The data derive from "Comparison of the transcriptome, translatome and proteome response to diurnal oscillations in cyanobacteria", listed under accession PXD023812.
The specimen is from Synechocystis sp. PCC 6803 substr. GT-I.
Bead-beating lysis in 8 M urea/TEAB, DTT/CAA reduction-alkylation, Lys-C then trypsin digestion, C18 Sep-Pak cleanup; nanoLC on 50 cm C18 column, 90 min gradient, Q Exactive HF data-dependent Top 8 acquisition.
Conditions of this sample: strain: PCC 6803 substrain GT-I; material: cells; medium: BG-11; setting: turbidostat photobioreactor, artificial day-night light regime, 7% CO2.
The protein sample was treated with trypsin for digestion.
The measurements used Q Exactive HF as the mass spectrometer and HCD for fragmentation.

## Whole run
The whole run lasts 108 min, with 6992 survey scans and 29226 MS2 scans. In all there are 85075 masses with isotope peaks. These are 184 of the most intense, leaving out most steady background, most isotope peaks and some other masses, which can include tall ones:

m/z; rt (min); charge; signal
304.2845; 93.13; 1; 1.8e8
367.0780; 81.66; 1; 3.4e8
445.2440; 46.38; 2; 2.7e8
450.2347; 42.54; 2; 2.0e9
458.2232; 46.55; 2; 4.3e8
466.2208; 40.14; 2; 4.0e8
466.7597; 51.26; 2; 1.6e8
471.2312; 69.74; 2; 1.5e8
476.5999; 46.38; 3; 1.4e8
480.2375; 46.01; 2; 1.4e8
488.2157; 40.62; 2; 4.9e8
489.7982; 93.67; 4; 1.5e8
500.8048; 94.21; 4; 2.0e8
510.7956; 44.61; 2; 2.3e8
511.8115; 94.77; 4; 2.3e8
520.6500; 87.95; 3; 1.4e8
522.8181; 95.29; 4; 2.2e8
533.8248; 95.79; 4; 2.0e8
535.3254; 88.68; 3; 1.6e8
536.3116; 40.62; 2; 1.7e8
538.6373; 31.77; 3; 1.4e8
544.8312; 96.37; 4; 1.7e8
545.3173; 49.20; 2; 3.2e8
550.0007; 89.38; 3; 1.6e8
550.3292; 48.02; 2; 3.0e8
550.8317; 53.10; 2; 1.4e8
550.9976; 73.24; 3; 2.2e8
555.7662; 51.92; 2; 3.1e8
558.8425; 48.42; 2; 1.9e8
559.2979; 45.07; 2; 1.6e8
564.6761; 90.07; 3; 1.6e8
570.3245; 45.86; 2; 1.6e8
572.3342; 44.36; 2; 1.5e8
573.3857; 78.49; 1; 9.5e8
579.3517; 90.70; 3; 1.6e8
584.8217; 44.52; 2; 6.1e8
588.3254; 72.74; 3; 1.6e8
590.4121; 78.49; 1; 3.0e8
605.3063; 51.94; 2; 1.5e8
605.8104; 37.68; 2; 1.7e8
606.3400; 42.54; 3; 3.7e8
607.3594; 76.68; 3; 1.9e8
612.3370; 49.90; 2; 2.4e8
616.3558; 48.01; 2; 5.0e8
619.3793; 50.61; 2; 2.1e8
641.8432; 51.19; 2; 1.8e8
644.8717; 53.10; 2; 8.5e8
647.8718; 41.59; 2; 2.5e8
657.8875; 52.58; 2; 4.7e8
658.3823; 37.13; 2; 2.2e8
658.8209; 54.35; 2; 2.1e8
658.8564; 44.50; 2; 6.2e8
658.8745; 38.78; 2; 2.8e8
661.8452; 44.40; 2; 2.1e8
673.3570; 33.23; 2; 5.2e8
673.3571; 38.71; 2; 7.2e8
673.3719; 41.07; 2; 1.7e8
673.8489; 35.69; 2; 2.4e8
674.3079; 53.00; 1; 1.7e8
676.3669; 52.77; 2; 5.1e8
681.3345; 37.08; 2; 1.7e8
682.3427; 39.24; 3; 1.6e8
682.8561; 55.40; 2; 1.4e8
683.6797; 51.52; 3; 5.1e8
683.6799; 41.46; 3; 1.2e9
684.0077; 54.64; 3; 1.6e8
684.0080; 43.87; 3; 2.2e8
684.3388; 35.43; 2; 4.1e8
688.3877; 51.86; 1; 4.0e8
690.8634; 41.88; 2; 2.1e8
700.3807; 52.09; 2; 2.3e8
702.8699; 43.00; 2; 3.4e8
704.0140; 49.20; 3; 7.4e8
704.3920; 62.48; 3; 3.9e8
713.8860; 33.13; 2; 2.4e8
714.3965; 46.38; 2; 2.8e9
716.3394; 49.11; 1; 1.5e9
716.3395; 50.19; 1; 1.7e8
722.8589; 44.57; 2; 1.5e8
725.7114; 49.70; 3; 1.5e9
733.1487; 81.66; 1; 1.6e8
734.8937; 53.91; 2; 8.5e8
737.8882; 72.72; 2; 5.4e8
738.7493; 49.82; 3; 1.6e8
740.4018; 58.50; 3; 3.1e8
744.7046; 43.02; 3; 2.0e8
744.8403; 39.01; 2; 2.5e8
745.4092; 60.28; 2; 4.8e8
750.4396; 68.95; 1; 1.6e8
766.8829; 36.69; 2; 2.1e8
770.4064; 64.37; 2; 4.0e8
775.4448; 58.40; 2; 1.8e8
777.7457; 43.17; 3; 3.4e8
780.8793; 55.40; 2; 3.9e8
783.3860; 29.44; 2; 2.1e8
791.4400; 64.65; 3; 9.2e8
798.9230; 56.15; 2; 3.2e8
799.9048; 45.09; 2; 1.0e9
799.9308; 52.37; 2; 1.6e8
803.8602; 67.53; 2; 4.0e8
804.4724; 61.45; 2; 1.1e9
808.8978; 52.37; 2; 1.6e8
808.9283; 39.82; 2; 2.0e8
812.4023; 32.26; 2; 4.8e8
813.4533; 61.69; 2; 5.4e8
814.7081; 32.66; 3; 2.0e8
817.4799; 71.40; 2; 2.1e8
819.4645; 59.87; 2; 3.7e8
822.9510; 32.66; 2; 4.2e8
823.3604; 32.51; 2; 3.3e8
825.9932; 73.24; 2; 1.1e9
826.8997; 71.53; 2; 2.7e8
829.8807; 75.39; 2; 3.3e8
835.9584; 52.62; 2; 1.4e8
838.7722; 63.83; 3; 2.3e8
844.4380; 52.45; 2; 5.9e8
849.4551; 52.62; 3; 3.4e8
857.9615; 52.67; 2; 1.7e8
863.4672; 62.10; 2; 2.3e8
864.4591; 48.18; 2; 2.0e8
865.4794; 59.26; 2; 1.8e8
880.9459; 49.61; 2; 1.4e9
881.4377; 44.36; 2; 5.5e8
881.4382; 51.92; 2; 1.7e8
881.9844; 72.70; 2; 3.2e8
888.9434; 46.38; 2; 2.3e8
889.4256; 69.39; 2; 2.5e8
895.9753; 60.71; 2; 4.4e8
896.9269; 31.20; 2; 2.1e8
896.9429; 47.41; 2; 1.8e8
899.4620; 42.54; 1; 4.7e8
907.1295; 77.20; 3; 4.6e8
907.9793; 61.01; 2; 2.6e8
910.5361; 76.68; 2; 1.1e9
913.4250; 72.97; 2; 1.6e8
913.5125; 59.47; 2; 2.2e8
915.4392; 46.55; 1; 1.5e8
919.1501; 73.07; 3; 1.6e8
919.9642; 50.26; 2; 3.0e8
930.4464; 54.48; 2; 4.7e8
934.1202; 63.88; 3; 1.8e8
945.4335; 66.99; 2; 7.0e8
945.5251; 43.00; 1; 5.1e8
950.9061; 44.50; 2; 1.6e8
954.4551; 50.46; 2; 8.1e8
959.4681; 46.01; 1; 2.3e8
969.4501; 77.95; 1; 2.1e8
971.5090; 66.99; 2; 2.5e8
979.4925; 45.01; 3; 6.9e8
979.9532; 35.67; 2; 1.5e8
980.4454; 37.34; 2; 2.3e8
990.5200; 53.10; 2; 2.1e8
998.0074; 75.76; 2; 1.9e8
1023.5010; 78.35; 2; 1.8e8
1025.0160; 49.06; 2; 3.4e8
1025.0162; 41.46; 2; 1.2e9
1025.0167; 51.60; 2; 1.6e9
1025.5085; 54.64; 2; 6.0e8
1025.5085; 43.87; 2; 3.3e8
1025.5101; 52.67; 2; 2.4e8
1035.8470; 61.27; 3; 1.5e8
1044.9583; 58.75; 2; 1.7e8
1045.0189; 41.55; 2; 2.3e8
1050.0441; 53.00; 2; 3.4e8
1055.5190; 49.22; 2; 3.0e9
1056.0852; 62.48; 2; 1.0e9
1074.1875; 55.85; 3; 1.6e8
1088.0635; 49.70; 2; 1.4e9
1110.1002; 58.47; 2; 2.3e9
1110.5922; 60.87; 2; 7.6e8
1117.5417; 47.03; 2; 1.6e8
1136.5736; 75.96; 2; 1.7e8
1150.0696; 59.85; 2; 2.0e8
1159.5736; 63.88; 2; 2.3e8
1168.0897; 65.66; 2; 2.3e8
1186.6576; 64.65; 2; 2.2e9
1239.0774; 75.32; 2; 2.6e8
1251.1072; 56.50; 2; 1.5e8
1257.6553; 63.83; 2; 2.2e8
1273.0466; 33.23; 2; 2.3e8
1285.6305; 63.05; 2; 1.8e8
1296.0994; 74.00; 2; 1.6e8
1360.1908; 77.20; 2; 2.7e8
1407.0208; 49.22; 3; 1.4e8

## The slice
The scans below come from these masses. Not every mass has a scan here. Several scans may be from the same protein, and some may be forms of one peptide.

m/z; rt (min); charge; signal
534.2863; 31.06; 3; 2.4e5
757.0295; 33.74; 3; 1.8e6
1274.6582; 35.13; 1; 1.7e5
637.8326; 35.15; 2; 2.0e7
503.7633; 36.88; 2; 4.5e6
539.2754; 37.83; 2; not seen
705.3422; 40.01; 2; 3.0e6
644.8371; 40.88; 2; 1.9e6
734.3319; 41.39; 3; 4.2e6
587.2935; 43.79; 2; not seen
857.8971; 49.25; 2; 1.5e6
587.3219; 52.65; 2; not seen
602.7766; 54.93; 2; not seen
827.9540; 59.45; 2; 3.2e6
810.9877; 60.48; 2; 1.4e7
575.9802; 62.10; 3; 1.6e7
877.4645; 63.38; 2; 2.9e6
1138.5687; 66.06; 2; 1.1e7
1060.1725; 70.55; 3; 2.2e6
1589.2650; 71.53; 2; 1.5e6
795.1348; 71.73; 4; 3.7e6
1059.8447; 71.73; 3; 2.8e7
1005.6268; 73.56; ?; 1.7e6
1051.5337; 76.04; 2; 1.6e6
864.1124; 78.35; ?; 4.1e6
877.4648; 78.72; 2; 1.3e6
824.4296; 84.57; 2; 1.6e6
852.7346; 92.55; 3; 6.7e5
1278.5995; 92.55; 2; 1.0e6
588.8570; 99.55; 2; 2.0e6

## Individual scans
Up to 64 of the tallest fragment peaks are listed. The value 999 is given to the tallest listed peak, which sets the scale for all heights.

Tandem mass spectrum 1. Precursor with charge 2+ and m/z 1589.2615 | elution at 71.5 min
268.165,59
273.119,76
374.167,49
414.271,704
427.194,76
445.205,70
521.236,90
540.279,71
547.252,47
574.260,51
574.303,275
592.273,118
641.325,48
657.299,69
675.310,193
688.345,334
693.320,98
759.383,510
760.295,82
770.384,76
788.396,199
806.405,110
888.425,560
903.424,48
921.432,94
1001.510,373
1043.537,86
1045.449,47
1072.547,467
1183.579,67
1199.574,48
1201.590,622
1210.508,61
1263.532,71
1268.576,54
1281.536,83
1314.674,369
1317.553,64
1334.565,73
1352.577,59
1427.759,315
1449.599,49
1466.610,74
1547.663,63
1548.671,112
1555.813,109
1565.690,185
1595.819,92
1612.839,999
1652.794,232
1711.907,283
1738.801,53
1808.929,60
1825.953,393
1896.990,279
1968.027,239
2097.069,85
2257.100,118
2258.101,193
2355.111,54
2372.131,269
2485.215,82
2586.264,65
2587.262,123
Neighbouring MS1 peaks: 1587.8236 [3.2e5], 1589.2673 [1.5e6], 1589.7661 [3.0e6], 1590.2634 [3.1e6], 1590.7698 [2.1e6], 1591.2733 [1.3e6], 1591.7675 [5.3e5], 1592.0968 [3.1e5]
Interpretation: FTSGQATIDC[+57.0215]EAANVGQLIEALEANC[+57.0215]PGIK (0.99)
Fragment ions: int(PGI) = 268.165 | int(SGQ) = 273.119 | int(TSGQ) = 374.167 | y4 = 414.271 | b5 = 521.236 | b6-H2O = 574.260 | y5 = 574.303 | b6 = 592.273 | b7-H2O = 675.310 | y6 = 688.345 | b7 = 693.320 | y7 = 759.383 | b8-H2O = 788.396 | b8 = 806.405 | y8 = 888.425 | b9-H2O = 903.424 | b9 = 921.432 | y9 = 1001.510 | y10 = 1072.547 | y11-H2O = 1183.579 | y11 = 1201.590 | b11 = 1210.508 | b12-H2O = 1263.532 | b12 = 1281.536 | y12 = 1314.674 | b13-H2O = 1334.565 | b13 = 1352.577 | y13 = 1427.759 | b14-NH3 = 1449.599 | b15-NH3 = 1548.671 | y14 = 1555.813 | b15 = 1565.690 | y15-NH3 = 1595.819 | y15 = 1612.839 | y16 = 1711.907 | y17-NH3 = 1808.929 | y17 = 1825.953 | y18 = 1896.990 | y19 = 1968.027 | y20 = 2097.069 | y21 = 2257.100 | y21 isotope = 2258.101 | y22-NH3 = 2355.111 | y22 = 2372.131 | y23 = 2485.215 | y24 = 2586.264 | y24 isotope = 2587.262

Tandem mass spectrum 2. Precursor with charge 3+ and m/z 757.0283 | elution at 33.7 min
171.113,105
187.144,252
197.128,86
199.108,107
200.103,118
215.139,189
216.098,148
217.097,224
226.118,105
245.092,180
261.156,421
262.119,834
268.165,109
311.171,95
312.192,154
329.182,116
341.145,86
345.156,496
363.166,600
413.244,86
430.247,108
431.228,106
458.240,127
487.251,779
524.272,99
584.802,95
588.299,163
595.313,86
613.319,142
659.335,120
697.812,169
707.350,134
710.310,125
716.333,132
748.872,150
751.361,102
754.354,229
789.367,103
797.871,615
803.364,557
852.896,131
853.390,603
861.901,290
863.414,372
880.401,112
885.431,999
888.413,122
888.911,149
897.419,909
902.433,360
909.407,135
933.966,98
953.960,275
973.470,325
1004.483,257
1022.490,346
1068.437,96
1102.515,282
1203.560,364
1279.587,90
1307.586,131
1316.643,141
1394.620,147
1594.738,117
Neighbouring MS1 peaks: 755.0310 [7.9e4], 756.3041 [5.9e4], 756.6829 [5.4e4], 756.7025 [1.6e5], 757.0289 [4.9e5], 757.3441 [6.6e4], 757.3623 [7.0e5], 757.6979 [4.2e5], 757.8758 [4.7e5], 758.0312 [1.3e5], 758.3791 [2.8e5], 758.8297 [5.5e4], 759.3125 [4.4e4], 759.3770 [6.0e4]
Interpretation: FNTLAQSLDEQHPEATPENK (0.99)
Fragment ions: int(TP-CO) = 171.113 | int(TL-CO) = 187.144 | int(TL-H2O) = 197.128 | int(TP) = 199.108 | int(AQ) = 200.103 | int(TL) = 215.139 | int(NT) = 216.098 | b2-NH3 = 245.092 | y2 = 261.156 | b2 = 262.119 | int(NTL-H2O) = 311.171 | int(NTL) = 329.182 | int(PEN) = 341.145 | b3-H2O = 345.156 | b3 = 363.166 | b4-H2O = 458.240 | y4 = 487.251 | y5 = 588.299 | y6 = 659.335 | y12++ = 697.812 | precursor-NH3+++ = 751.361 | y13++ = 754.354 | y14++ = 797.871 | y15-H2O++ = 852.896 | y15-NH3++ = 853.390 | y15++ = 861.901 | y8 = 885.431 | y16-H2O++ = 888.413 | y16-NH3++ = 888.911 | y16++ = 897.419 | y17++ = 953.960 | b9-NH3 = 973.470 | y18++ = 1004.483 | y9 = 1022.490 | b10-NH3 = 1102.515 | y11 = 1279.587 | y12 = 1394.620 | y14 = 1594.738

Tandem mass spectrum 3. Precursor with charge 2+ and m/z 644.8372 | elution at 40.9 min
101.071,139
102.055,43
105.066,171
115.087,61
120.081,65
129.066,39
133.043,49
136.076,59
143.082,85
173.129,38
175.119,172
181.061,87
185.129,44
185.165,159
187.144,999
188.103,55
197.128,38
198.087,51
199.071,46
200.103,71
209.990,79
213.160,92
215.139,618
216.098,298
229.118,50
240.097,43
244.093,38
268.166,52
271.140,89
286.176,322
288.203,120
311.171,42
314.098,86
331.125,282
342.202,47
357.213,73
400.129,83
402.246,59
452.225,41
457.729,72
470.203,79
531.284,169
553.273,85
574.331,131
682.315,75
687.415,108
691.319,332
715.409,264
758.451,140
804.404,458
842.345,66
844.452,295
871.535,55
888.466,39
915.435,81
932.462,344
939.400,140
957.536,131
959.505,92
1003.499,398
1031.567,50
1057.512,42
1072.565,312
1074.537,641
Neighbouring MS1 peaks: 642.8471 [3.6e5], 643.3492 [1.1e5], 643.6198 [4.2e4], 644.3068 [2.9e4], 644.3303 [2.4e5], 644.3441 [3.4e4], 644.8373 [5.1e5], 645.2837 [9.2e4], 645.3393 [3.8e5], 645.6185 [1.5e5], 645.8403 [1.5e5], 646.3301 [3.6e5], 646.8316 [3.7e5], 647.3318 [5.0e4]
Interpretation: TLAAQLC[+57.0215]NELR (0.99)
Fragment ions: imm. Q = 101.071 | imm. E = 102.055 | int(AA-CO) = 115.087 | imm. C(cam) = 133.043 | int(AA) = 143.082 | y1 = 175.119 | int(LA) = 185.129 | a2 = 187.144 | b2-H2O = 197.128 | int(AQ) = 200.103 | b2 = 215.139 | int(NE-CO) = 216.098 | int(NE) = 244.093 | b3-H2O = 268.166 | int(AAQ) = 271.140 | b3 = 286.176 | y2 = 288.203 | b4 = 357.213 | y7-H2O++ = 457.729 | y4 = 531.284 | y5 = 691.319 | y6 = 804.404 | y7-NH3 = 915.435 | y7 = 932.462 | y8 = 1003.499 | y9-NH3 = 1057.512 | y9 = 1074.537

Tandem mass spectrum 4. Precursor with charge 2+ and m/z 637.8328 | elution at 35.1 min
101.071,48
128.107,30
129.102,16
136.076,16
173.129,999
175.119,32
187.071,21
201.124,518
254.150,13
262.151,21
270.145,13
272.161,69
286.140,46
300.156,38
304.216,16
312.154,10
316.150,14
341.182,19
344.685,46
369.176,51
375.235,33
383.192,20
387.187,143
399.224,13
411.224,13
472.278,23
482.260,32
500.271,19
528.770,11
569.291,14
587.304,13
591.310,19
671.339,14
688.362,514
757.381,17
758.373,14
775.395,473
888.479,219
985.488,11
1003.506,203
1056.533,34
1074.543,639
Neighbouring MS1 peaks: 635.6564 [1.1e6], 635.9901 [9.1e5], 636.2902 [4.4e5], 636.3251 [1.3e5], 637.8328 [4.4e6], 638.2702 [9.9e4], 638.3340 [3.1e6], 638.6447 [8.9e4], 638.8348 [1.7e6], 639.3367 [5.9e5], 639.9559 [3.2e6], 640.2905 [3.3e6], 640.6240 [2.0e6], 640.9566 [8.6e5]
Interpretation: TVADLSPSEISR (0.99)
Fragment ions: a2 = 173.129 | y1 = 175.119 | int(AD) = 187.071 | b2 = 201.124 | b3-H2O = 254.150 | y2 = 262.151 | b3 = 272.161 | int(VAD) = 286.140 | int(ADL) = 300.156 | int(DLS) = 316.150 | y6++ = 344.685 | b4-H2O = 369.176 | y3 = 375.235 | b4 = 387.187 | int(VADL) = 399.224 | a5 = 472.278 | b5-H2O = 482.260 | b5 = 500.271 | y10-H2O++ = 528.770 | b6-H2O = 569.291 | b6 = 587.304 | y5 = 591.310 | y6-NH3 = 671.339 | y6 = 688.362 | y7-H2O = 757.381 | y7-NH3 = 758.373 | y7 = 775.395 | y8 = 888.479 | y9-H2O = 985.488 | y9 = 1003.506 | y10-H2O = 1056.533 | y10 = 1074.543

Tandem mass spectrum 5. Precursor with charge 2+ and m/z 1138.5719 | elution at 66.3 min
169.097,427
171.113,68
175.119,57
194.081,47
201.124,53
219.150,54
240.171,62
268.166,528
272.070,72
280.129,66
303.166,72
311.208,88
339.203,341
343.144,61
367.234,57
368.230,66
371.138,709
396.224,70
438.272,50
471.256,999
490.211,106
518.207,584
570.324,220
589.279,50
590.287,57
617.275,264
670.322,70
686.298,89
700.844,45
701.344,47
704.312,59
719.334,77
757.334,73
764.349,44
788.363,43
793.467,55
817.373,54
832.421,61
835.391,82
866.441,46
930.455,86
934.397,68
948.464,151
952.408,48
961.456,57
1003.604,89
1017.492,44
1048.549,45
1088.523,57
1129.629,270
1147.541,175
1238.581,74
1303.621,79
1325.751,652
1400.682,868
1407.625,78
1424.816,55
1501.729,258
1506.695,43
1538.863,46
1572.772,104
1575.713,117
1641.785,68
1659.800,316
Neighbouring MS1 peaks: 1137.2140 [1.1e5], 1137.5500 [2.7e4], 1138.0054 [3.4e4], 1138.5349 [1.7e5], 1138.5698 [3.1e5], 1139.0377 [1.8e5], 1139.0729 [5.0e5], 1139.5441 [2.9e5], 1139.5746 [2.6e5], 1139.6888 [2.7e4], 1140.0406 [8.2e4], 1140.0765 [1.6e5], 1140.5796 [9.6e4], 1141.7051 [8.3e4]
Interpretation: FLEGTDTALSAGDEVSIVPAVAGG (0.90)
Fragment ions: int(VPA) = 268.166 | y4 = 303.166 | int(PAVA) = 339.203 | int(VPAV) = 367.234 | int(PAVAG) = 396.224 | y6 = 471.256 | y7 = 570.324 | b7 = 764.349 | b8-H2O = 817.373 | b9-H2O = 930.455 | b9 = 948.464 | b10-H2O = 1017.492 | b11-H2O = 1088.523 | b14 = 1407.625 | b15 = 1506.695 | b16-H2O = 1575.713

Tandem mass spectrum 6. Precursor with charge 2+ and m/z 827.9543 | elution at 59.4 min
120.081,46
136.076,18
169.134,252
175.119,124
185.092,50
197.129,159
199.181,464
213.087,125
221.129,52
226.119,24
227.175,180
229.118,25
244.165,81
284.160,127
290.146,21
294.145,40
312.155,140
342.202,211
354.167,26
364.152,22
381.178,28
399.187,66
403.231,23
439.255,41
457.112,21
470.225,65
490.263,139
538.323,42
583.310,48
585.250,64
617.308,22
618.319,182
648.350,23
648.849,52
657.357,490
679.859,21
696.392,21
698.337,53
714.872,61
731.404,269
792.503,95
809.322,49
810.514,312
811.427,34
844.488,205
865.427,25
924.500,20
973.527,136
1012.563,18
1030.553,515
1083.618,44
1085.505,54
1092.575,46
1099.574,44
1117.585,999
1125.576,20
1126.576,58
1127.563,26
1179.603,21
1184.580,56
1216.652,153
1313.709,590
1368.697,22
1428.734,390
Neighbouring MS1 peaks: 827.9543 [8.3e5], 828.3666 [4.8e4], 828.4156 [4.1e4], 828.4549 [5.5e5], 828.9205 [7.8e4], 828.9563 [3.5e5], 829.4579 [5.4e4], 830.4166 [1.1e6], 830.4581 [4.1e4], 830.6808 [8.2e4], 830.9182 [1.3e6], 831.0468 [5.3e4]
Interpretation: LIDPVSGEILQSLDR (0.99)
Fragment ions: int(PV-CO) = 169.134 | y1 = 175.119 | int(DP-CO) = 185.092 | int(PV) = 197.129 | a2 = 199.181 | int(DP) = 213.087 | b2 = 227.175 | int(ID) = 229.118 | int(PVS) = 284.160 | y2 = 290.146 | int(DPV) = 312.155 | b3 = 342.202 | int(DPVS) = 399.187 | y3 = 403.231 | b4 = 439.255 | int(PVSGE) = 470.225 | y4 = 490.263 | b5 = 538.323 | int(PVSGEI) = 583.310 | y5 = 618.319 | y12-H2O++ = 648.350 | y12-NH3++ = 648.849 | y12++ = 657.357 | y13++ = 714.872 | y6 = 731.404 | b8 = 811.427 | y7 = 844.488 | b9 = 924.500 | y8 = 973.527 | y9 = 1030.553 | y10-H2O = 1099.574 | y10 = 1117.585 | y11 = 1216.652 | y12 = 1313.709 | y13 = 1428.734

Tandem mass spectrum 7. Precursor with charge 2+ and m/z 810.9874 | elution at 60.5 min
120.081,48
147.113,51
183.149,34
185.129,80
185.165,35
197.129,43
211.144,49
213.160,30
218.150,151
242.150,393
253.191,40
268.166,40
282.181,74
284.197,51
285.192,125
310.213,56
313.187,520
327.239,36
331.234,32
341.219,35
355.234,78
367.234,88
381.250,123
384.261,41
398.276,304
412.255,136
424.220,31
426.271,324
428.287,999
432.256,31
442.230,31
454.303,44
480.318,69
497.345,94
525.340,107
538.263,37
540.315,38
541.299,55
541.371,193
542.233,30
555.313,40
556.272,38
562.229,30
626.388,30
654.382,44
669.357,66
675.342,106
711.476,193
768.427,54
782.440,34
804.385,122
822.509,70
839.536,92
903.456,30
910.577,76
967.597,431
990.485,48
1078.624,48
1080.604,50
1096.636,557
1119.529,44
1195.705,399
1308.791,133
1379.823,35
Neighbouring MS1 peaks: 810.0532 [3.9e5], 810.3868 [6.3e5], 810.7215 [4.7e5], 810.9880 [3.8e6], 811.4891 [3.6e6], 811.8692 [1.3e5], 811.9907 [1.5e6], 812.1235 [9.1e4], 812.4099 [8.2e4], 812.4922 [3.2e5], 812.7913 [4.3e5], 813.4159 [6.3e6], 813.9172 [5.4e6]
Interpretation: AGLALVEGAQGLLPLAK (0.99)
Fragment ions: y1 = 147.113 | int(LP-CO) = 183.149 | int(LA) = 185.129 | int(LV-CO) = 185.165 | int(LP) = 211.144 | int(LV) = 213.160 | y2 = 218.150 | b3 = 242.150 | int(PLA) = 282.181 | int(ALV) = 284.197 | a4 = 285.192 | b4 = 313.187 | y3 = 331.234 | int(GLAL) = 355.234 | int(GLLP) = 381.250 | a5 = 398.276 | int(QGLL) = 412.255 | b5 = 426.271 | y4 = 428.287 | a6 = 497.345 | b6 = 525.340 | y5 = 541.371 | a7 = 626.388 | b7 = 654.382 | y7 = 711.476 | b9 = 782.440 | y8-NH3 = 822.509 | y8 = 839.536 | y9 = 910.577 | y10 = 967.597 | y11-H2O = 1078.624 | b12 = 1080.604 | y11 = 1096.636 | y12 = 1195.705 | y13 = 1308.791 | y14 = 1379.823

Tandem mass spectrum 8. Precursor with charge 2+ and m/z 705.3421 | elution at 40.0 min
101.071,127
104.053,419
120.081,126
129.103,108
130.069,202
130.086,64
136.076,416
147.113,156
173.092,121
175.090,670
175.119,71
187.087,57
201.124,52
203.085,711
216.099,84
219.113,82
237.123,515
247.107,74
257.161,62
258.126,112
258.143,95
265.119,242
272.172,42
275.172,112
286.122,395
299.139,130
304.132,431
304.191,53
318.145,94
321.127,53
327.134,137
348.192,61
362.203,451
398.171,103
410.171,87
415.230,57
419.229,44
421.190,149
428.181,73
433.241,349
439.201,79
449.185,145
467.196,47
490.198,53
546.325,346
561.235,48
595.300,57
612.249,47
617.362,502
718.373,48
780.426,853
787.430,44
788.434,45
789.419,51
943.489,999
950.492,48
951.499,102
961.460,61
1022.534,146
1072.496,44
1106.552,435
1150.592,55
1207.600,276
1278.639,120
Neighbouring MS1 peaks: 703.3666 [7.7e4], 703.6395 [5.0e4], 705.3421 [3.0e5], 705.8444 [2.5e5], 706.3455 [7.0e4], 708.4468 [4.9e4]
Interpretation: MATYYYALASQK (0.99)
Fragment ions: imm. Q = 101.071 | imm. M = 104.053 | y1-H2O = 129.103 | y1-NH3 = 130.086 | imm. Y = 136.076 | y1 = 147.113 | int(AT) = 173.092 | a2 = 175.090 | b2 = 203.085 | int(SQ) = 216.099 | int(TY-CO) = 237.123 | int(TY-H2O) = 247.107 | y2-H2O = 257.161 | y2-NH3 = 258.143 | int(TY) = 265.119 | y2 = 275.172 | b3-H2O = 286.122 | int(YY-CO) = 299.139 | b3 = 304.132 | int(YY) = 327.134 | int(YAL) = 348.192 | y3 = 362.203 | int(YYA) = 398.171 | int(TYY-H2O) = 410.171 | y4-H2O = 415.230 | int(YALA) = 419.229 | int(TYY) = 428.181 | y4 = 433.241 | a4 = 439.201 | b4-H2O = 449.185 | b4 = 467.196 | int(YYY) = 490.198 | y5 = 546.325 | int(YYYA) = 561.235 | y10-H2O++ = 595.300 | b5-H2O = 612.249 | y6 = 617.362 | y7 = 780.426 | y8 = 943.489 | y9 = 1106.552 | y10 = 1207.600 | y11 = 1278.639

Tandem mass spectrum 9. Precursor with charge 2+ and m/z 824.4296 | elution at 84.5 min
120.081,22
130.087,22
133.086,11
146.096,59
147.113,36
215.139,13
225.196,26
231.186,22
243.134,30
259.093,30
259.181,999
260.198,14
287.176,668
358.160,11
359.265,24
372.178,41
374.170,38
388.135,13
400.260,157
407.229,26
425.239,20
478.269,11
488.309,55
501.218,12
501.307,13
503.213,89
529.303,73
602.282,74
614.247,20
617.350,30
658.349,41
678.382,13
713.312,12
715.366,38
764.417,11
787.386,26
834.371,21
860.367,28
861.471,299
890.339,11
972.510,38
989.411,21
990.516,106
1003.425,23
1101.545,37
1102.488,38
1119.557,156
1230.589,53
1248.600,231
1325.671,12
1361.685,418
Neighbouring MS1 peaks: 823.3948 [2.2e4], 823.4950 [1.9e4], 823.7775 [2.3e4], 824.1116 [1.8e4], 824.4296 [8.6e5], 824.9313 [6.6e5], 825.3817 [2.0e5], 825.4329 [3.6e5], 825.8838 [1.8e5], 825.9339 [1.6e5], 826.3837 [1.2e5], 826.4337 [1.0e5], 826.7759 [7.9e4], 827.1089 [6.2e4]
Interpretation: [+26.0157]-FLLEEEPFEEVLK (0.85); else something else (0.15)
Fragment ions: imm. F = 120.081 | y1-NH3 = 130.087 | a1 = 146.096 | y1 = 147.113 | int(LE-CO) = 215.139 | int(LE) = 243.134 | int(EE) = 259.093 | a2 = 259.181 | y2 = 260.198 | b2 = 287.176 | int(EEV) = 358.160 | y3 = 359.265 | int(LEE) = 372.178 | int(EPF) = 374.170 | int(EEE) = 388.135 | b3 = 400.260 | y4 = 488.309 | int(LEEE) = 501.218 | a4 = 501.307 | int(EEPF) = 503.213 | b4 = 529.303 | int(PFEEV) = 602.282 | y5 = 617.350 | b5 = 658.349 | int(PFEEVL) = 715.366 | y6 = 764.417 | b6 = 787.386 | y7 = 861.471 | y8-H2O = 972.510 | y8 = 990.516 | y9-H2O = 1101.545 | y9 = 1119.557 | y10-H2O = 1230.589 | y10 = 1248.600 | y11 = 1361.685

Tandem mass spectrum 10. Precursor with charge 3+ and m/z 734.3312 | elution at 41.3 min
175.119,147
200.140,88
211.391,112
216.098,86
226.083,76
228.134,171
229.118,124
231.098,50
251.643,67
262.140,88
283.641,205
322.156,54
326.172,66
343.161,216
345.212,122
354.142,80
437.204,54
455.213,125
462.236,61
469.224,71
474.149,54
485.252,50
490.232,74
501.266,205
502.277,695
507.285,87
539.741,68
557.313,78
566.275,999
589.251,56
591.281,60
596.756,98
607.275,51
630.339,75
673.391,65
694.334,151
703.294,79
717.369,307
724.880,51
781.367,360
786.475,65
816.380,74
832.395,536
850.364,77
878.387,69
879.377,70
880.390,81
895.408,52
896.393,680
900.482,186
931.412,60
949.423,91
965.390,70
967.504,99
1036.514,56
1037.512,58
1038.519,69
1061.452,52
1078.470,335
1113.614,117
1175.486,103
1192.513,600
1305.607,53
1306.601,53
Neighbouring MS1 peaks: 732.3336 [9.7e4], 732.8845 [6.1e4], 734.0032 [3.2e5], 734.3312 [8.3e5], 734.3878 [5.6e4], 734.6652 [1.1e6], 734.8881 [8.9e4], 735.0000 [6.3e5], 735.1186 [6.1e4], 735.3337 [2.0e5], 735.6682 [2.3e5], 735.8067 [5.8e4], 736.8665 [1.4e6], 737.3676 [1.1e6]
Interpretation: unidentified

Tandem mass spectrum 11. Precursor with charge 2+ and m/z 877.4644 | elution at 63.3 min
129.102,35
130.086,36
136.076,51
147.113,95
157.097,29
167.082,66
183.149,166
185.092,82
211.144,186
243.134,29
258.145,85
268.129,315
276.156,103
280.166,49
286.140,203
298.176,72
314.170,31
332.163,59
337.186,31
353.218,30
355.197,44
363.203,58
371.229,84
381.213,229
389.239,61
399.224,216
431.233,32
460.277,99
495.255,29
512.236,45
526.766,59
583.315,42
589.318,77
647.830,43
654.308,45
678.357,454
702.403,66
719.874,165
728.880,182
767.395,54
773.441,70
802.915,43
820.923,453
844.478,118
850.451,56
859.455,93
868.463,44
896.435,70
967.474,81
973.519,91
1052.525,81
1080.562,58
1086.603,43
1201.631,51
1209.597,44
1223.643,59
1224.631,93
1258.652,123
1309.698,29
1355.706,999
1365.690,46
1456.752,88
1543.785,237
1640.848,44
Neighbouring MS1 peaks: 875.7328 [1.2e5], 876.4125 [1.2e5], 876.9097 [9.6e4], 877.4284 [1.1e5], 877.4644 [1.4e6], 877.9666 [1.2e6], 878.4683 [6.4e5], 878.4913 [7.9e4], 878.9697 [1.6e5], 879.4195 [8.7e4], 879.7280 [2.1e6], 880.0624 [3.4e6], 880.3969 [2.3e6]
Interpretation: IPSTPGS[+27.9949]LEAALEALEK (0.90)
Fragment ions: y1-H2O = 129.102 | y1-NH3 = 130.086 | y1 = 147.113 | int(PS-CO) = 157.097 | int(PS-H2O) = 167.082 | a2 = 183.149 | int(PS) = 185.092 | b2 = 211.144 | int(LE) = 243.134 | y2-H2O = 258.145 | int(PST-H2O) = 268.129 | y2 = 276.156 | b3-H2O = 280.166 | int(PST) = 286.140 | b3 = 298.176 | int(LEA) = 314.170 | y3-H2O = 371.229 | b4-H2O = 381.213 | y3 = 389.239 | b4 = 399.224 | y4 = 460.277 | int(PGS[+27.9949]LE) = 512.236 | y5 = 589.318 | y13++ = 678.357 | y6 = 702.403 | y14-H2O++ = 719.874 | y14++ = 728.880 | y7 = 773.441 | y16++ = 820.923 | y8 = 844.478 | precursor-H2O++ = 868.463 | y9 = 973.519 | b11 = 1052.525 | y10 = 1086.603 | y11 = 1201.631 | y12 = 1258.652 | y13 = 1355.706 | b14 = 1365.690 | y14 = 1456.752 | y15 = 1543.785 | y16 = 1640.848

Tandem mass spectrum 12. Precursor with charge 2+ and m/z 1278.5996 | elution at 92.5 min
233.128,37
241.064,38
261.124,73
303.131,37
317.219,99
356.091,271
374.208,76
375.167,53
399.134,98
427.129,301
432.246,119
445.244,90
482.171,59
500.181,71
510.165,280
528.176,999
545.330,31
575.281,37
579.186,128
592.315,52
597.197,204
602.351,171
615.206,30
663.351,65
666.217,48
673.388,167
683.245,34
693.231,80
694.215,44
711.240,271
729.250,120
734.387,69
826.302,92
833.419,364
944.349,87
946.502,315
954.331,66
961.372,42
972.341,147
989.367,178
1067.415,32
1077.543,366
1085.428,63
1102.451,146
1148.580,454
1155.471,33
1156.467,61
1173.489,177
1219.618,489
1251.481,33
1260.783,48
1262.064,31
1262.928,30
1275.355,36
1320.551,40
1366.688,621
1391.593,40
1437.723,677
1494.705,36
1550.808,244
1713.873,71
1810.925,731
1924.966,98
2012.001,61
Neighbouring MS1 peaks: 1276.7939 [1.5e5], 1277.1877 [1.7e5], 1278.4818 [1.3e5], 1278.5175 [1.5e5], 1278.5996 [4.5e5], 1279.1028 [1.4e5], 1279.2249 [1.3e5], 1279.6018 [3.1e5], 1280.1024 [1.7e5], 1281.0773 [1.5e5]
Interpretation: C[+57.0215]PDATSNPYLAFAAMLC[+57.0215]AGIDGIK (0.99)
Fragment ions: int(PY-CO) = 233.128 | int(PY) = 261.124 | int(TSN) = 303.131 | y3 = 317.219 | int(PYL) = 374.208 | int(NPY) = 375.167 | y4 = 432.246 | int(PYLA) = 445.244 | y5 = 545.330 | int(PYLAF) = 592.315 | y6 = 602.351 | int(PYLAFA) = 663.351 | y7 = 673.388 | b7-NH3 = 729.250 | b8-NH3 = 826.302 | y8 = 833.419 | y9 = 946.502 | b9-NH3 = 989.367 | y10 = 1077.543 | b10-NH3 = 1102.451 | y11 = 1148.580 | b11-NH3 = 1173.489 | y12 = 1219.618 | b12-NH3 = 1320.551 | y13 = 1366.688 | b13-NH3 = 1391.593 | y14 = 1437.723 | y15 = 1550.808 | y16 = 1713.873 | y17 = 1810.925 | y18 = 1924.966 | y19 = 2012.001

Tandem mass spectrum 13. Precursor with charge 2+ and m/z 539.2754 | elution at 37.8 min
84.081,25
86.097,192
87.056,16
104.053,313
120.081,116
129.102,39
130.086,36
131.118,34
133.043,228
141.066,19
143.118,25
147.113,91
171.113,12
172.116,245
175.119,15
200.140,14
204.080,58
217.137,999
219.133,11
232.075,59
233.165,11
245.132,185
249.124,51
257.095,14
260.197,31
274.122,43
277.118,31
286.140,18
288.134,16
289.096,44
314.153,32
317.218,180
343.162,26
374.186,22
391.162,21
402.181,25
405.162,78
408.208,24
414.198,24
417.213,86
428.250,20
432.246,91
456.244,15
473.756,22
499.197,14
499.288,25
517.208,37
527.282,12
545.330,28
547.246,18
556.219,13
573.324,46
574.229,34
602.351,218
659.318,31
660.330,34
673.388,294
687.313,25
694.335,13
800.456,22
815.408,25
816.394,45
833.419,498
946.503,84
Relative to scan 12, the neutral mass is about 1478.65 Da lighter. Recurring here: scan 12's y3, y4, y5, y6, y7, y8 and y9.
Interpretation: MLC[+57.0215]AGIDGIK (0.99)
Fragment ions: imm. K-NH3 = 84.081 | imm. L/I = 86.097 | imm. M = 104.053 | y1-H2O = 129.102 | y1-NH3 = 130.086 | imm. C(cam) = 133.043 | int(GI-CO) = 143.118 | y1 = 147.113 | int(GI) = 171.113 | int(C[+57.0215]A-CO) = 204.080 | a2 = 217.137 | int(C[+57.0215]A) = 232.075 | b2 = 245.132 | y2 = 260.197 | int(LC[+57.0215]) = 274.122 | int(GID) = 286.140 | int(C[+57.0215]AG) = 289.096 | y3 = 317.218 | int(GIDG) = 343.162 | int(LC[+57.0215]AG) = 402.181 | b3 = 405.162 | y8-H2O++ = 408.208 | y8++ = 417.213 | y4 = 432.246 | y9++ = 473.756 | y5 = 545.330 | y6 = 602.351 | y7 = 673.388 | y8-H2O = 815.408 | y8-NH3 = 816.394 | y8 = 833.419 | y9 = 946.503

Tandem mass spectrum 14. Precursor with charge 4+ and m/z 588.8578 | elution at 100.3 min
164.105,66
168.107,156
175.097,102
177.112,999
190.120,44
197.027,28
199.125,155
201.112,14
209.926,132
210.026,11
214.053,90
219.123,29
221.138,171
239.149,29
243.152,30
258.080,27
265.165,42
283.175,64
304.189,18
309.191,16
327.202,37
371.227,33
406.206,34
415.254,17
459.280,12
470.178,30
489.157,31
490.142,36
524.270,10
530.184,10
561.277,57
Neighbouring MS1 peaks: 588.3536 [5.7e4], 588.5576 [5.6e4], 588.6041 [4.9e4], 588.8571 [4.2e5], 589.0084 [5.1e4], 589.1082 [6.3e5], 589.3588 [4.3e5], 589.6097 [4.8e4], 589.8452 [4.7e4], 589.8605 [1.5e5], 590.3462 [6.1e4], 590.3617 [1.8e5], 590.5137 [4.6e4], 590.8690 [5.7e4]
Interpretation: unidentified

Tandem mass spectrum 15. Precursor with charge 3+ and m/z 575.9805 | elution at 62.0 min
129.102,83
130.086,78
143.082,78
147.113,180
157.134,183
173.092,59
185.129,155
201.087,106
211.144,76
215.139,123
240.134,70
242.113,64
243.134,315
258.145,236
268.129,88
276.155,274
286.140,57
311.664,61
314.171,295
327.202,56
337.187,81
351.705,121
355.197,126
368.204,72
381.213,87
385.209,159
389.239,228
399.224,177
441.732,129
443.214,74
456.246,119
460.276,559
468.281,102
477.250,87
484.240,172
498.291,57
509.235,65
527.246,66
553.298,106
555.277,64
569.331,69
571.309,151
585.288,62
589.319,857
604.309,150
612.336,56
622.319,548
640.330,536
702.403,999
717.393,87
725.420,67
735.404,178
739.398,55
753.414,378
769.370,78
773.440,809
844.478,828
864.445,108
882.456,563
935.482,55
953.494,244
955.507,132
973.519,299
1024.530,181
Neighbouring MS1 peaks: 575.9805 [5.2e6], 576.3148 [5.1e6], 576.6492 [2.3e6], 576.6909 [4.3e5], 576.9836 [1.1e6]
Compared with scan 11, this peptide measures about 27.99 Da lighter. The peaks in common include that scan's y2, y3, y4, y5, y6, y7, y8 and y9. Moved by the same mass: that scan's b11 to 1024.530.
Interpretation: IPSTPGSLEAALEALEK (0.80); else PISTPGSLEAALEALEK (0.20)
Two adjacent residues could be the other way round.
Fragment ions under the best match: y1-H2O = 129.102 | y1-NH3 = 130.086 | int(AA) = 143.082 | y1 = 147.113 | int(AL-CO) = 157.134 | int(EA-CO) = 173.092 | int(AL) = 185.129 | int(EA) = 201.087 | b2 = 211.144 | int(LE-CO) = 215.139 | int(PGS) = 242.113 | int(LE) = 243.134 | y2-H2O = 258.145 | int(PST-H2O) = 268.129 | y2 = 276.155 | int(PST) = 286.140 | int(LEA) = 314.171 | y6++ = 351.705 | int(PGSL) = 355.197 | b4-H2O = 381.213 | int(LEAA) = 385.209 | y3 = 389.239 | b4 = 399.224 | int(EALE) = 443.214 | y4 = 460.276 | int(PGSLE) = 484.240 | int(PSTPGS) = 527.246 | b6 = 553.298 | int(PGSLEA) = 555.277 | y5-H2O = 571.309 | y5 = 589.319 | a7 = 612.336 | b7-H2O = 622.319 | b7 = 640.330 | y6 = 702.403 | a8 = 725.420 | b8-H2O = 735.404 | b8 = 753.414 | y7 = 773.440 | y8 = 844.478 | b9-H2O = 864.445 | b9 = 882.456 | b10-H2O = 935.482 | b10 = 953.494 | y9-H2O = 955.507 | y9 = 973.519 | b11 = 1024.530

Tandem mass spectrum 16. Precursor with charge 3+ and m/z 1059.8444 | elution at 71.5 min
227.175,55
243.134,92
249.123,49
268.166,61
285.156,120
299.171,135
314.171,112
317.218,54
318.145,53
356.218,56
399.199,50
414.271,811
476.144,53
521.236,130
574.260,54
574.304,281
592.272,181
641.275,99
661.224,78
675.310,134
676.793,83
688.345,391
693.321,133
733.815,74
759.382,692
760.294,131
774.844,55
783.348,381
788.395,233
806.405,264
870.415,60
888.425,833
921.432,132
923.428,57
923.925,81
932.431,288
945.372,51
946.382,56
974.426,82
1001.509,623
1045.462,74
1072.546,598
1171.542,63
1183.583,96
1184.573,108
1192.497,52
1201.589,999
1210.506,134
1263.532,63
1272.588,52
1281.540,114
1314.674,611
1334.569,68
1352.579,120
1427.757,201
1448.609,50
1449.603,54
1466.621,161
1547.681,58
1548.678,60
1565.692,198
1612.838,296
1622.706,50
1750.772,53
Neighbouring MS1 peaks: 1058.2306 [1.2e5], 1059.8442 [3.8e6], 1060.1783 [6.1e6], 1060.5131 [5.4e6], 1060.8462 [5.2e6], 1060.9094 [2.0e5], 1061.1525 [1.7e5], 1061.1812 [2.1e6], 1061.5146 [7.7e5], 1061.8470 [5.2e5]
Same neutral mass as scan 1, in a different charge state and at about the same time. Shared peaks include that scan's y7, y8, y9, y10, y11, y12, y13 and y15.
Interpretation: FTSGQATIDC[+57.0215]EAANVGQLIEALEANC[+57.0215]PGIK (0.99)
Fragment ions: int(LI) = 227.175 | int(IE) = 243.134 | b2 = 249.123 | int(PGI) = 268.166 | int(ANV) = 285.156 | int(GQL) = 299.171 | int(IEA) = 314.171 | y3 = 317.218 | b3-H2O = 318.145 | int(LIE) = 356.218 | int(NVGQ) = 399.199 | y4 = 414.271 | int(DC[+57.0215]EA) = 476.144 | b5 = 521.236 | b6-H2O = 574.260 | y5 = 574.304 | b6 = 592.272 | b7-H2O = 675.310 | y6 = 688.345 | b7 = 693.321 | y7 = 759.382 | b8-H2O = 788.395 | b8 = 806.405 | y8-H2O = 870.415 | y8 = 888.425 | b9 = 921.432 | y9 = 1001.509 | y10 = 1072.546 | y11-H2O = 1183.583 | y11-NH3 = 1184.573 | b11-H2O = 1192.497 | y11 = 1201.589 | b11 = 1210.506 | b12-H2O = 1263.532 | b12 = 1281.540 | y12 = 1314.674 | b13-H2O = 1334.569 | b13 = 1352.579 | y13 = 1427.757 | b14-H2O = 1448.609 | b14-NH3 = 1449.603 | b14 = 1466.621 | b15-H2O = 1547.681 | b15-NH3 = 1548.678 | b15 = 1565.692 | y15 = 1612.838 | b16 = 1622.706 | b17 = 1750.772

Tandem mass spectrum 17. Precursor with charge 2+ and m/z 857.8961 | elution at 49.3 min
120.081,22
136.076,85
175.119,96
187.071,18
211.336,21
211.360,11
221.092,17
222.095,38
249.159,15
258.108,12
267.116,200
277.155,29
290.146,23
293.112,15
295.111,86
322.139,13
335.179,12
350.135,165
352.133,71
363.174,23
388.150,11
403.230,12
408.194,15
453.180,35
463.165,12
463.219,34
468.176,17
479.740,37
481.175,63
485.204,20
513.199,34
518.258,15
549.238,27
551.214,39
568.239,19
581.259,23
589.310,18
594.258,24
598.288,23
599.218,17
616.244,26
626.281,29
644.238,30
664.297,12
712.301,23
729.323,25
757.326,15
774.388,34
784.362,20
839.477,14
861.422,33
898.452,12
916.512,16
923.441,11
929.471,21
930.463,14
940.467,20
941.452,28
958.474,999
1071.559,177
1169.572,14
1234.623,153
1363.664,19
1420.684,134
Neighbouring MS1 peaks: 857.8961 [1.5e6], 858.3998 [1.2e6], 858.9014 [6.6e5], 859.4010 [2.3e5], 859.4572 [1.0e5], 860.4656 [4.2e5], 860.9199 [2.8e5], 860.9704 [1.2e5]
Interpretation: MYGEYLPSGQWIDR (0.99)
Fragment ions: imm. Y = 136.076 | y1 = 175.119 | int(GE) = 187.071 | int(YG) = 221.092 | int(YL-CO) = 249.159 | a2 = 267.116 | int(YL) = 277.155 | y2 = 290.146 | int(EY) = 293.112 | b2 = 295.111 | int(YGE) = 350.135 | b3 = 352.133 | y3 = 403.230 | a4 = 453.180 | b4-H2O = 463.165 | int(GEYL) = 463.219 | y8++ = 479.740 | b4 = 481.175 | int(YGEY) = 513.199 | y4 = 589.310 | a5 = 616.244 | b5 = 644.238 | a6 = 729.323 | b6 = 757.326 | y6 = 774.388 | y7 = 861.422 | y8-H2O = 940.467 | y8-NH3 = 941.452 | y8 = 958.474 | y9 = 1071.559 | y10 = 1234.623 | y11 = 1363.664 | y12 = 1420.684

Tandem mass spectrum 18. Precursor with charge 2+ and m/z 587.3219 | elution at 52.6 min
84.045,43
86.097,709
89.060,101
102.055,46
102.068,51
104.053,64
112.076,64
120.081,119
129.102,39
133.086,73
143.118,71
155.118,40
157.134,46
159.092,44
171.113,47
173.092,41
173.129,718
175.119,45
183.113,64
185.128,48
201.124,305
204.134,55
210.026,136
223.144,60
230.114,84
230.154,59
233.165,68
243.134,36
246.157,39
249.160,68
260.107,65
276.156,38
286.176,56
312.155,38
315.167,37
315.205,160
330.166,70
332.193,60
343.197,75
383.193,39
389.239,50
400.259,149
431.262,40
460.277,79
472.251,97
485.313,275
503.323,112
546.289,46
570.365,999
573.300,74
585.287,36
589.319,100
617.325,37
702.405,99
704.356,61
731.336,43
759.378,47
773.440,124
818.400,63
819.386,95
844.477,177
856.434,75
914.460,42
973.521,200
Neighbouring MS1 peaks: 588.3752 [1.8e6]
Compared with scan 11, the neutral mass is about 580.28 Da lighter. Recurring here: scan 11's y2, y3, y4, y5, y6, y7, y8 and y9.
Interpretation: SLEAALEALEK (0.99)
Fragment ions: imm. E-H2O = 84.045 | imm. L/I = 86.097 | imm. E = 102.055 | y1-H2O = 129.102 | int(AL-CO) = 157.134 | a2 = 173.129 | b2-H2O = 183.113 | int(AL) = 185.128 | b2 = 201.124 | int(LE) = 243.134 | y2 = 276.156 | b3-H2O = 312.155 | b3 = 330.166 | b4-H2O = 383.193 | y3 = 389.239 | y4 = 460.277 | y5 = 589.319 | y6 = 702.405 | y7 = 773.440 | y8 = 844.477 | y9 = 973.521

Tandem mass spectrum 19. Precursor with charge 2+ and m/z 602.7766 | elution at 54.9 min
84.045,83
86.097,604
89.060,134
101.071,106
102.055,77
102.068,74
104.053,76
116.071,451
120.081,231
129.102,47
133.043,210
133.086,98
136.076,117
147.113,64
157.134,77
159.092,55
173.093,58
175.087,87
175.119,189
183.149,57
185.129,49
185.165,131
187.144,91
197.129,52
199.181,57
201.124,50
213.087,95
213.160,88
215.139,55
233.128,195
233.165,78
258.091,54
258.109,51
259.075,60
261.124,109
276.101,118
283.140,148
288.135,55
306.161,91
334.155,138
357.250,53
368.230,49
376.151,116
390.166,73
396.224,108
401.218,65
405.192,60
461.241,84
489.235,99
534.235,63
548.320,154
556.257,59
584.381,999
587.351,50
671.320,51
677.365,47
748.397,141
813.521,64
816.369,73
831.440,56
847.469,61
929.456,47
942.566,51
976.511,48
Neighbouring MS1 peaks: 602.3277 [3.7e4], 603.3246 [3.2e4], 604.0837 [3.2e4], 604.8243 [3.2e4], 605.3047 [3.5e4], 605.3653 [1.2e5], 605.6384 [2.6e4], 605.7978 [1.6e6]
Interpretation: FWAEPGQLC[+57.0215]P (0.99)
Fragment ions: imm. E-H2O = 84.045 | imm. L/I = 86.097 | imm. Q = 101.071 | imm. E = 102.055 | y1 = 116.071 | imm. F = 120.081 | imm. C(cam) = 133.043 | imm. W = 159.092 | y2-H2O = 258.091 | y2 = 276.101 | int(PGQ) = 283.140 | a2 = 306.161 | b2 = 334.155 | int(PGQL) = 396.224 | b3 = 405.192 | b4 = 534.235 | int(PGQLC[+57.0215]) = 556.257 | y6 = 671.320 | b7 = 816.369 | b8 = 929.456
Probably mixed in: VLTAIAMQEVAEPYIR (3+, m/z 601.99): y1 = 175.119 | b2 = 213.160 | y4 = 548.320 | y5 = 677.365 | y6 = 748.397 | y7 = 847.469 | y8 = 976.511

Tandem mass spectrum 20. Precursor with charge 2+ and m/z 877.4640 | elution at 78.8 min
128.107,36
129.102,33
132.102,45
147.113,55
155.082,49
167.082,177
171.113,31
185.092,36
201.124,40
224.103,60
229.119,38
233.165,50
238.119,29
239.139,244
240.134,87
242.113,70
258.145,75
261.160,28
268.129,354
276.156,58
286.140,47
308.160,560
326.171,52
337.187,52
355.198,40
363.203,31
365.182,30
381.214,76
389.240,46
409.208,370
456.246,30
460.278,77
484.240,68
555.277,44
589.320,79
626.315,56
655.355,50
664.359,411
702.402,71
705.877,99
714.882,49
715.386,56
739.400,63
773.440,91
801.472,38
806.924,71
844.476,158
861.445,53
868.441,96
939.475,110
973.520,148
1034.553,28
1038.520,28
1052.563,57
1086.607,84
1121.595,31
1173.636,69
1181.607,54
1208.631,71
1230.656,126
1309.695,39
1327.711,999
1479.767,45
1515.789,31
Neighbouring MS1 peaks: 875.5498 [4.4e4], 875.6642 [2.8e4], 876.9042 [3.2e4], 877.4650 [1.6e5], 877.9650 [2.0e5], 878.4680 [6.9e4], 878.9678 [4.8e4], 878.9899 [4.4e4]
Same precursor as scan 11, but 15 min later. A modification may sit on another residue here, which would move the fragments between the two sites. The peaks in common include that scan's y3, y4, y5, y6, y7, y8, y9 and y10.
Interpretation: [+27.9949]-IPSTPGSLEAALEALEK (0.90)
Fragment ions: y1-H2O = 129.102 | y1 = 147.113 | int(PG) = 155.082 | int(PS-H2O) = 167.082 | int(PS) = 185.092 | int(SL) = 201.124 | int(PGS-H2O) = 224.103 | b2 = 239.139 | int(PGS) = 242.113 | y2-H2O = 258.145 | int(PST-H2O) = 268.129 | y2 = 276.156 | int(PST) = 286.140 | b3-H2O = 308.160 | b3 = 326.171 | int(PGSL) = 355.198 | y3 = 389.240 | b4-H2O = 409.208 | y4 = 460.278 | int(PGSLE) = 484.240 | int(PGSLEA) = 555.277 | y5 = 589.320 | y13-H2O++ = 655.355 | y13++ = 664.359 | y6 = 702.402 | y14-H2O++ = 705.877 | y14++ = 714.882 | y14++ isotope = 715.386 | y7 = 773.440 | y16++ = 806.924 | y8 = 844.476 | y9 = 973.520 | y10 = 1086.607 | y11 = 1173.636 | y12 = 1230.656 | y13-H2O = 1309.695 | y13 = 1327.711 | y15 = 1515.789

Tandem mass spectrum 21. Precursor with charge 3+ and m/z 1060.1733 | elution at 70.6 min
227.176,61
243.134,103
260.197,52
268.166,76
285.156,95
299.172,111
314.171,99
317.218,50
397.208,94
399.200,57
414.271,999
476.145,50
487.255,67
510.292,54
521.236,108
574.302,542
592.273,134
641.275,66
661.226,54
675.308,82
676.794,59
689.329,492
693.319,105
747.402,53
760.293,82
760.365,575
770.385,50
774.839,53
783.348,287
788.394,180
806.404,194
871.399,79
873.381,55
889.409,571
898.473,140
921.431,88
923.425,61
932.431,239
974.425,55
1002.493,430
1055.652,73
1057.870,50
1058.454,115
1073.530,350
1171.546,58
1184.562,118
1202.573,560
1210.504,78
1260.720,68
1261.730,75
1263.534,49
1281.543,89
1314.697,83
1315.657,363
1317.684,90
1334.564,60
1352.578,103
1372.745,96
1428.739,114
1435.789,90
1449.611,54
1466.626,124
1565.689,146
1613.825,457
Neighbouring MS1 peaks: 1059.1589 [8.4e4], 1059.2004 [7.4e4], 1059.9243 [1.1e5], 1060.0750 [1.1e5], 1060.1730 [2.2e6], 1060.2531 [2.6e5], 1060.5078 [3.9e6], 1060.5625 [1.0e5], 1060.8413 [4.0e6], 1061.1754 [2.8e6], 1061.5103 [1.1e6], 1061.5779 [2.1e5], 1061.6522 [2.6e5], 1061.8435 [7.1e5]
Relative to scan 16, the neutral mass is about 0.99 Da heavier. Shared peaks include scan 16's b11, b12, b13, b14, b15, y3, y4 and y5. Moved by the same mass: that scan's y6 to 689.329, y7 to 760.365, y8 to 889.409, y9 to 1002.493, y10 to 1073.530.
Interpretation: FTSGQATIDC[+57.0215]EAANVGQLIEALEAN[+0.9840]C[+57.0215]PGIK (0.99)
Fragment ions: int(LI) = 227.176 | int(IE) = 243.134 | y2 = 260.197 | int(PGI) = 268.166 | int(ANV) = 285.156 | int(GQL) = 299.172 | int(IEA) = 314.171 | y3 = 317.218 | int(NVGQ) = 399.200 | y4 = 414.271 | int(DC[+57.0215]EA) = 476.145 | b5 = 521.236 | y5 = 574.302 | b6 = 592.273 | b7-H2O = 675.308 | y6 = 689.329 | b7 = 693.319 | y7 = 760.365 | y14-NH3++ = 770.385 | b8-H2O = 788.394 | b8 = 806.404 | y8-H2O = 871.399 | y8 = 889.409 | b9 = 921.431 | y9 = 1002.493 | y10 = 1073.530 | y11-H2O = 1184.562 | y11 = 1202.573 | b11 = 1210.504 | b12-H2O = 1263.534 | b12 = 1281.543 | y12 = 1315.657 | b13-H2O = 1334.564 | b13 = 1352.578 | y13 = 1428.739 | b14 = 1466.626 | b15 = 1565.689 | y15 = 1613.825

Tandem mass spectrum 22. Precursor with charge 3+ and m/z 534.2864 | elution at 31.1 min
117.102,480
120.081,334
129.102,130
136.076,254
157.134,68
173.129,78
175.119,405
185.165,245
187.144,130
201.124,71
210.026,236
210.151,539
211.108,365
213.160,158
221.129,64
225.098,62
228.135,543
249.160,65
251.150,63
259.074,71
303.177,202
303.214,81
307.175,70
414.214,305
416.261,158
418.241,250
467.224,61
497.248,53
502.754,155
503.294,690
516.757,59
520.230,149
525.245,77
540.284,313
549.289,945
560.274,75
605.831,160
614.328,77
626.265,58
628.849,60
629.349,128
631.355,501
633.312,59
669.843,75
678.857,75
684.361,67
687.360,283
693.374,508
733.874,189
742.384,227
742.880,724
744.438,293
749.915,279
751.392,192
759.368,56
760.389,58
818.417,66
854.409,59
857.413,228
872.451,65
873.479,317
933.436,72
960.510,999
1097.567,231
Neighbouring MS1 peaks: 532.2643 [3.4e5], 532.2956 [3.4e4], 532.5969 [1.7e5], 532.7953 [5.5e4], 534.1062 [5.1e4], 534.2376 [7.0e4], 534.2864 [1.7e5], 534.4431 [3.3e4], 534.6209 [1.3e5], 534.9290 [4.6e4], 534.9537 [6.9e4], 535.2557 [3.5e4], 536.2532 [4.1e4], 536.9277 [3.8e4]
Interpretation: VQYLHSEIQSIQR (0.99)
Fragment ions: imm. Y = 136.076 | int(SI-CO) = 173.129 | y1 = 175.119 | int(SI) = 201.124 | b2-NH3 = 211.108 | int(HS) = 225.098 | b2 = 228.135 | int(LH) = 251.150 | y2 = 303.177 | y5-H2O++ = 307.175 | int(YLH) = 414.214 | y3 = 416.261 | int(LHSE) = 467.224 | y4 = 503.294 | y9-H2O++ = 540.284 | y9++ = 549.289 | y10++ = 605.831 | y5-NH3 = 614.328 | y5 = 631.355 | y11++ = 687.360 | y12-H2O++ = 742.384 | y12-NH3++ = 742.880 | y6 = 744.438 | y12++ = 751.392 | b7 = 857.413 | y7 = 873.479 | y8 = 960.510 | y9 = 1097.567

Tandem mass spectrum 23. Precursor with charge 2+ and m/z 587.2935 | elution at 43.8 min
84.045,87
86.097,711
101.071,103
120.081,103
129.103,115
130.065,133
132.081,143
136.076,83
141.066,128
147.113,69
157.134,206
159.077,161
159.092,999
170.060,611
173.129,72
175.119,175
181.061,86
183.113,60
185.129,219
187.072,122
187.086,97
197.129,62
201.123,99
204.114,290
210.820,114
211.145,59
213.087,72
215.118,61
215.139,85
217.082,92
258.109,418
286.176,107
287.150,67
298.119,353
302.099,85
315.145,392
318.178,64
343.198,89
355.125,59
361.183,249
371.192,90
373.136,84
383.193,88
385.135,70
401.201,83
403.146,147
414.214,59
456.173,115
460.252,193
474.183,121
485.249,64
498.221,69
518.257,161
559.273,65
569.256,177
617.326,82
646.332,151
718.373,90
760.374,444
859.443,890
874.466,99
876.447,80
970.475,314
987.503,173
Interpretation: WQVNWVGER (0.99)
Fragment ions: imm. E-H2O = 84.045 | imm. Q = 101.071 | int(GE-CO) = 159.077 | imm. W = 159.092 | y1 = 175.119 | int(GE) = 187.072 | a2 = 287.150 | b2-NH3 = 298.119 | b2 = 315.145 | y3 = 361.183 | b3 = 414.214 | y4 = 460.252 | y8-H2O++ = 485.249 | y5 = 646.332 | y6 = 760.374 | y7 = 859.443 | y8-NH3 = 970.475 | y8 = 987.503

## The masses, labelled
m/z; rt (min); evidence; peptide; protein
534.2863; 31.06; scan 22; VQYLHSEIQSIQR; uvrB
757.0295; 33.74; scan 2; FNTLAQSLDEQHPEATPENK; slr0782
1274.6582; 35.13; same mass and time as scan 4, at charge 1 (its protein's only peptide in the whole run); TVADLSPSEISR; Slr2025 protein (P73244) (rests on one peptide)
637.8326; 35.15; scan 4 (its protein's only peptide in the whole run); TVADLSPSEISR; Slr2025 protein (P73244) (rests on one peptide)
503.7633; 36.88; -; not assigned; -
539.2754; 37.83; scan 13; MLC[+57.0215]AGIDGIK; glnA
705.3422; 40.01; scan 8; MATYYYALASQK; slr1780
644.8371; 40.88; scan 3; TLAAQLC[+57.0215]NELR; uvrB
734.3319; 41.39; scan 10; not assigned; -
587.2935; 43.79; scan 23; WQVNWVGER; Slr1150 protein (P73279)
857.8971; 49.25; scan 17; MYGEYLPSGQWIDR; slr0782
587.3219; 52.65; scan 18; SLEAALEALEK; glnA
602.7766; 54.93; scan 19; FWAEPGQLC[+57.0215]P; Slr1150 protein (P73279)
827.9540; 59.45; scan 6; LIDPVSGEILQSLDR; uvrB
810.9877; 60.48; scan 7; AGLALVEGAQGLLPLAK; upp
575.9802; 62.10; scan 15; IPSTPGSLEAALEALEK (uncertain); glnA, if the peptide is right
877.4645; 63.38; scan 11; IPSTPGS[+27.9949]LEAALEALEK; glnA
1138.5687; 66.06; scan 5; FLEGTDTALSAGDEVSIVPAVAGG; slr0821
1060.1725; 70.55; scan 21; FTSGQATIDC[+57.0215]EAANVGQLIEALEAN[+0.9840]C[+57.0215]PGIK; slr0821
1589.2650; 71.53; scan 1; FTSGQATIDC[+57.0215]EAANVGQLIEALEANC[+57.0215]PGIK; slr0821
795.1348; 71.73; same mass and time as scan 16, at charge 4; FTSGQATIDC[+57.0215]EAANVGQLIEALEANC[+57.0215]PGIK; slr0821
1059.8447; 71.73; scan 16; FTSGQATIDC[+57.0215]EAANVGQLIEALEANC[+57.0215]PGIK; slr0821
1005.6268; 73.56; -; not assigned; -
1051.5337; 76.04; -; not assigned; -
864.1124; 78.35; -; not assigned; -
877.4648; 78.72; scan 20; [+27.9949]-IPSTPGSLEAALEALEK; glnA
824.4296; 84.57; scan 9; [+26.0157]-FLLEEEPFEEVLK; slr1780
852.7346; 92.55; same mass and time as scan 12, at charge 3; C[+57.0215]PDATSNPYLAFAAMLC[+57.0215]AGIDGIK; glnA
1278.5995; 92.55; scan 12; C[+57.0215]PDATSNPYLAFAAMLC[+57.0215]AGIDGIK; glnA
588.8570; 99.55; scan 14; not assigned; -

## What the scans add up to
- Scans 1, 5, 16 and 21: 2 peptides of Putative sulfur carrier protein slr0821 (slr0821, P74060). These scans cover residues 32-61 and 86-109 of its 109 residues.
- Scans 2 and 17: 2 peptides of L-amino acid dehydrogenase (slr0782, Q55629). These scans cover residues 61-74 and 147-166 of its 471 residues.
- Scans 3, 6 and 22: 3 peptides of UvrABC system protein B (uvrB, Q55170). These scans cover residues 69-79, 226-240 and 473-485 of its 669 residues.
- Scans 8 and 9: 2 peptides of Ycf54-like protein (slr1780, P72777). These scans cover residues 28-52 of its 133 residues.
- Scans 11, 12, 13, 18 and 20: 4 peptides of Glutamine synthetase (glnA, P77961). These scans cover residues 364-387 and 411-427 of its 473 residues. Scan 15 may belong here too.
- Scans 19 and 23: 2 peptides of Slr1150 protein (slr1150, P73279). These scans cover residues 146-154 and 161-170 of its 170 residues.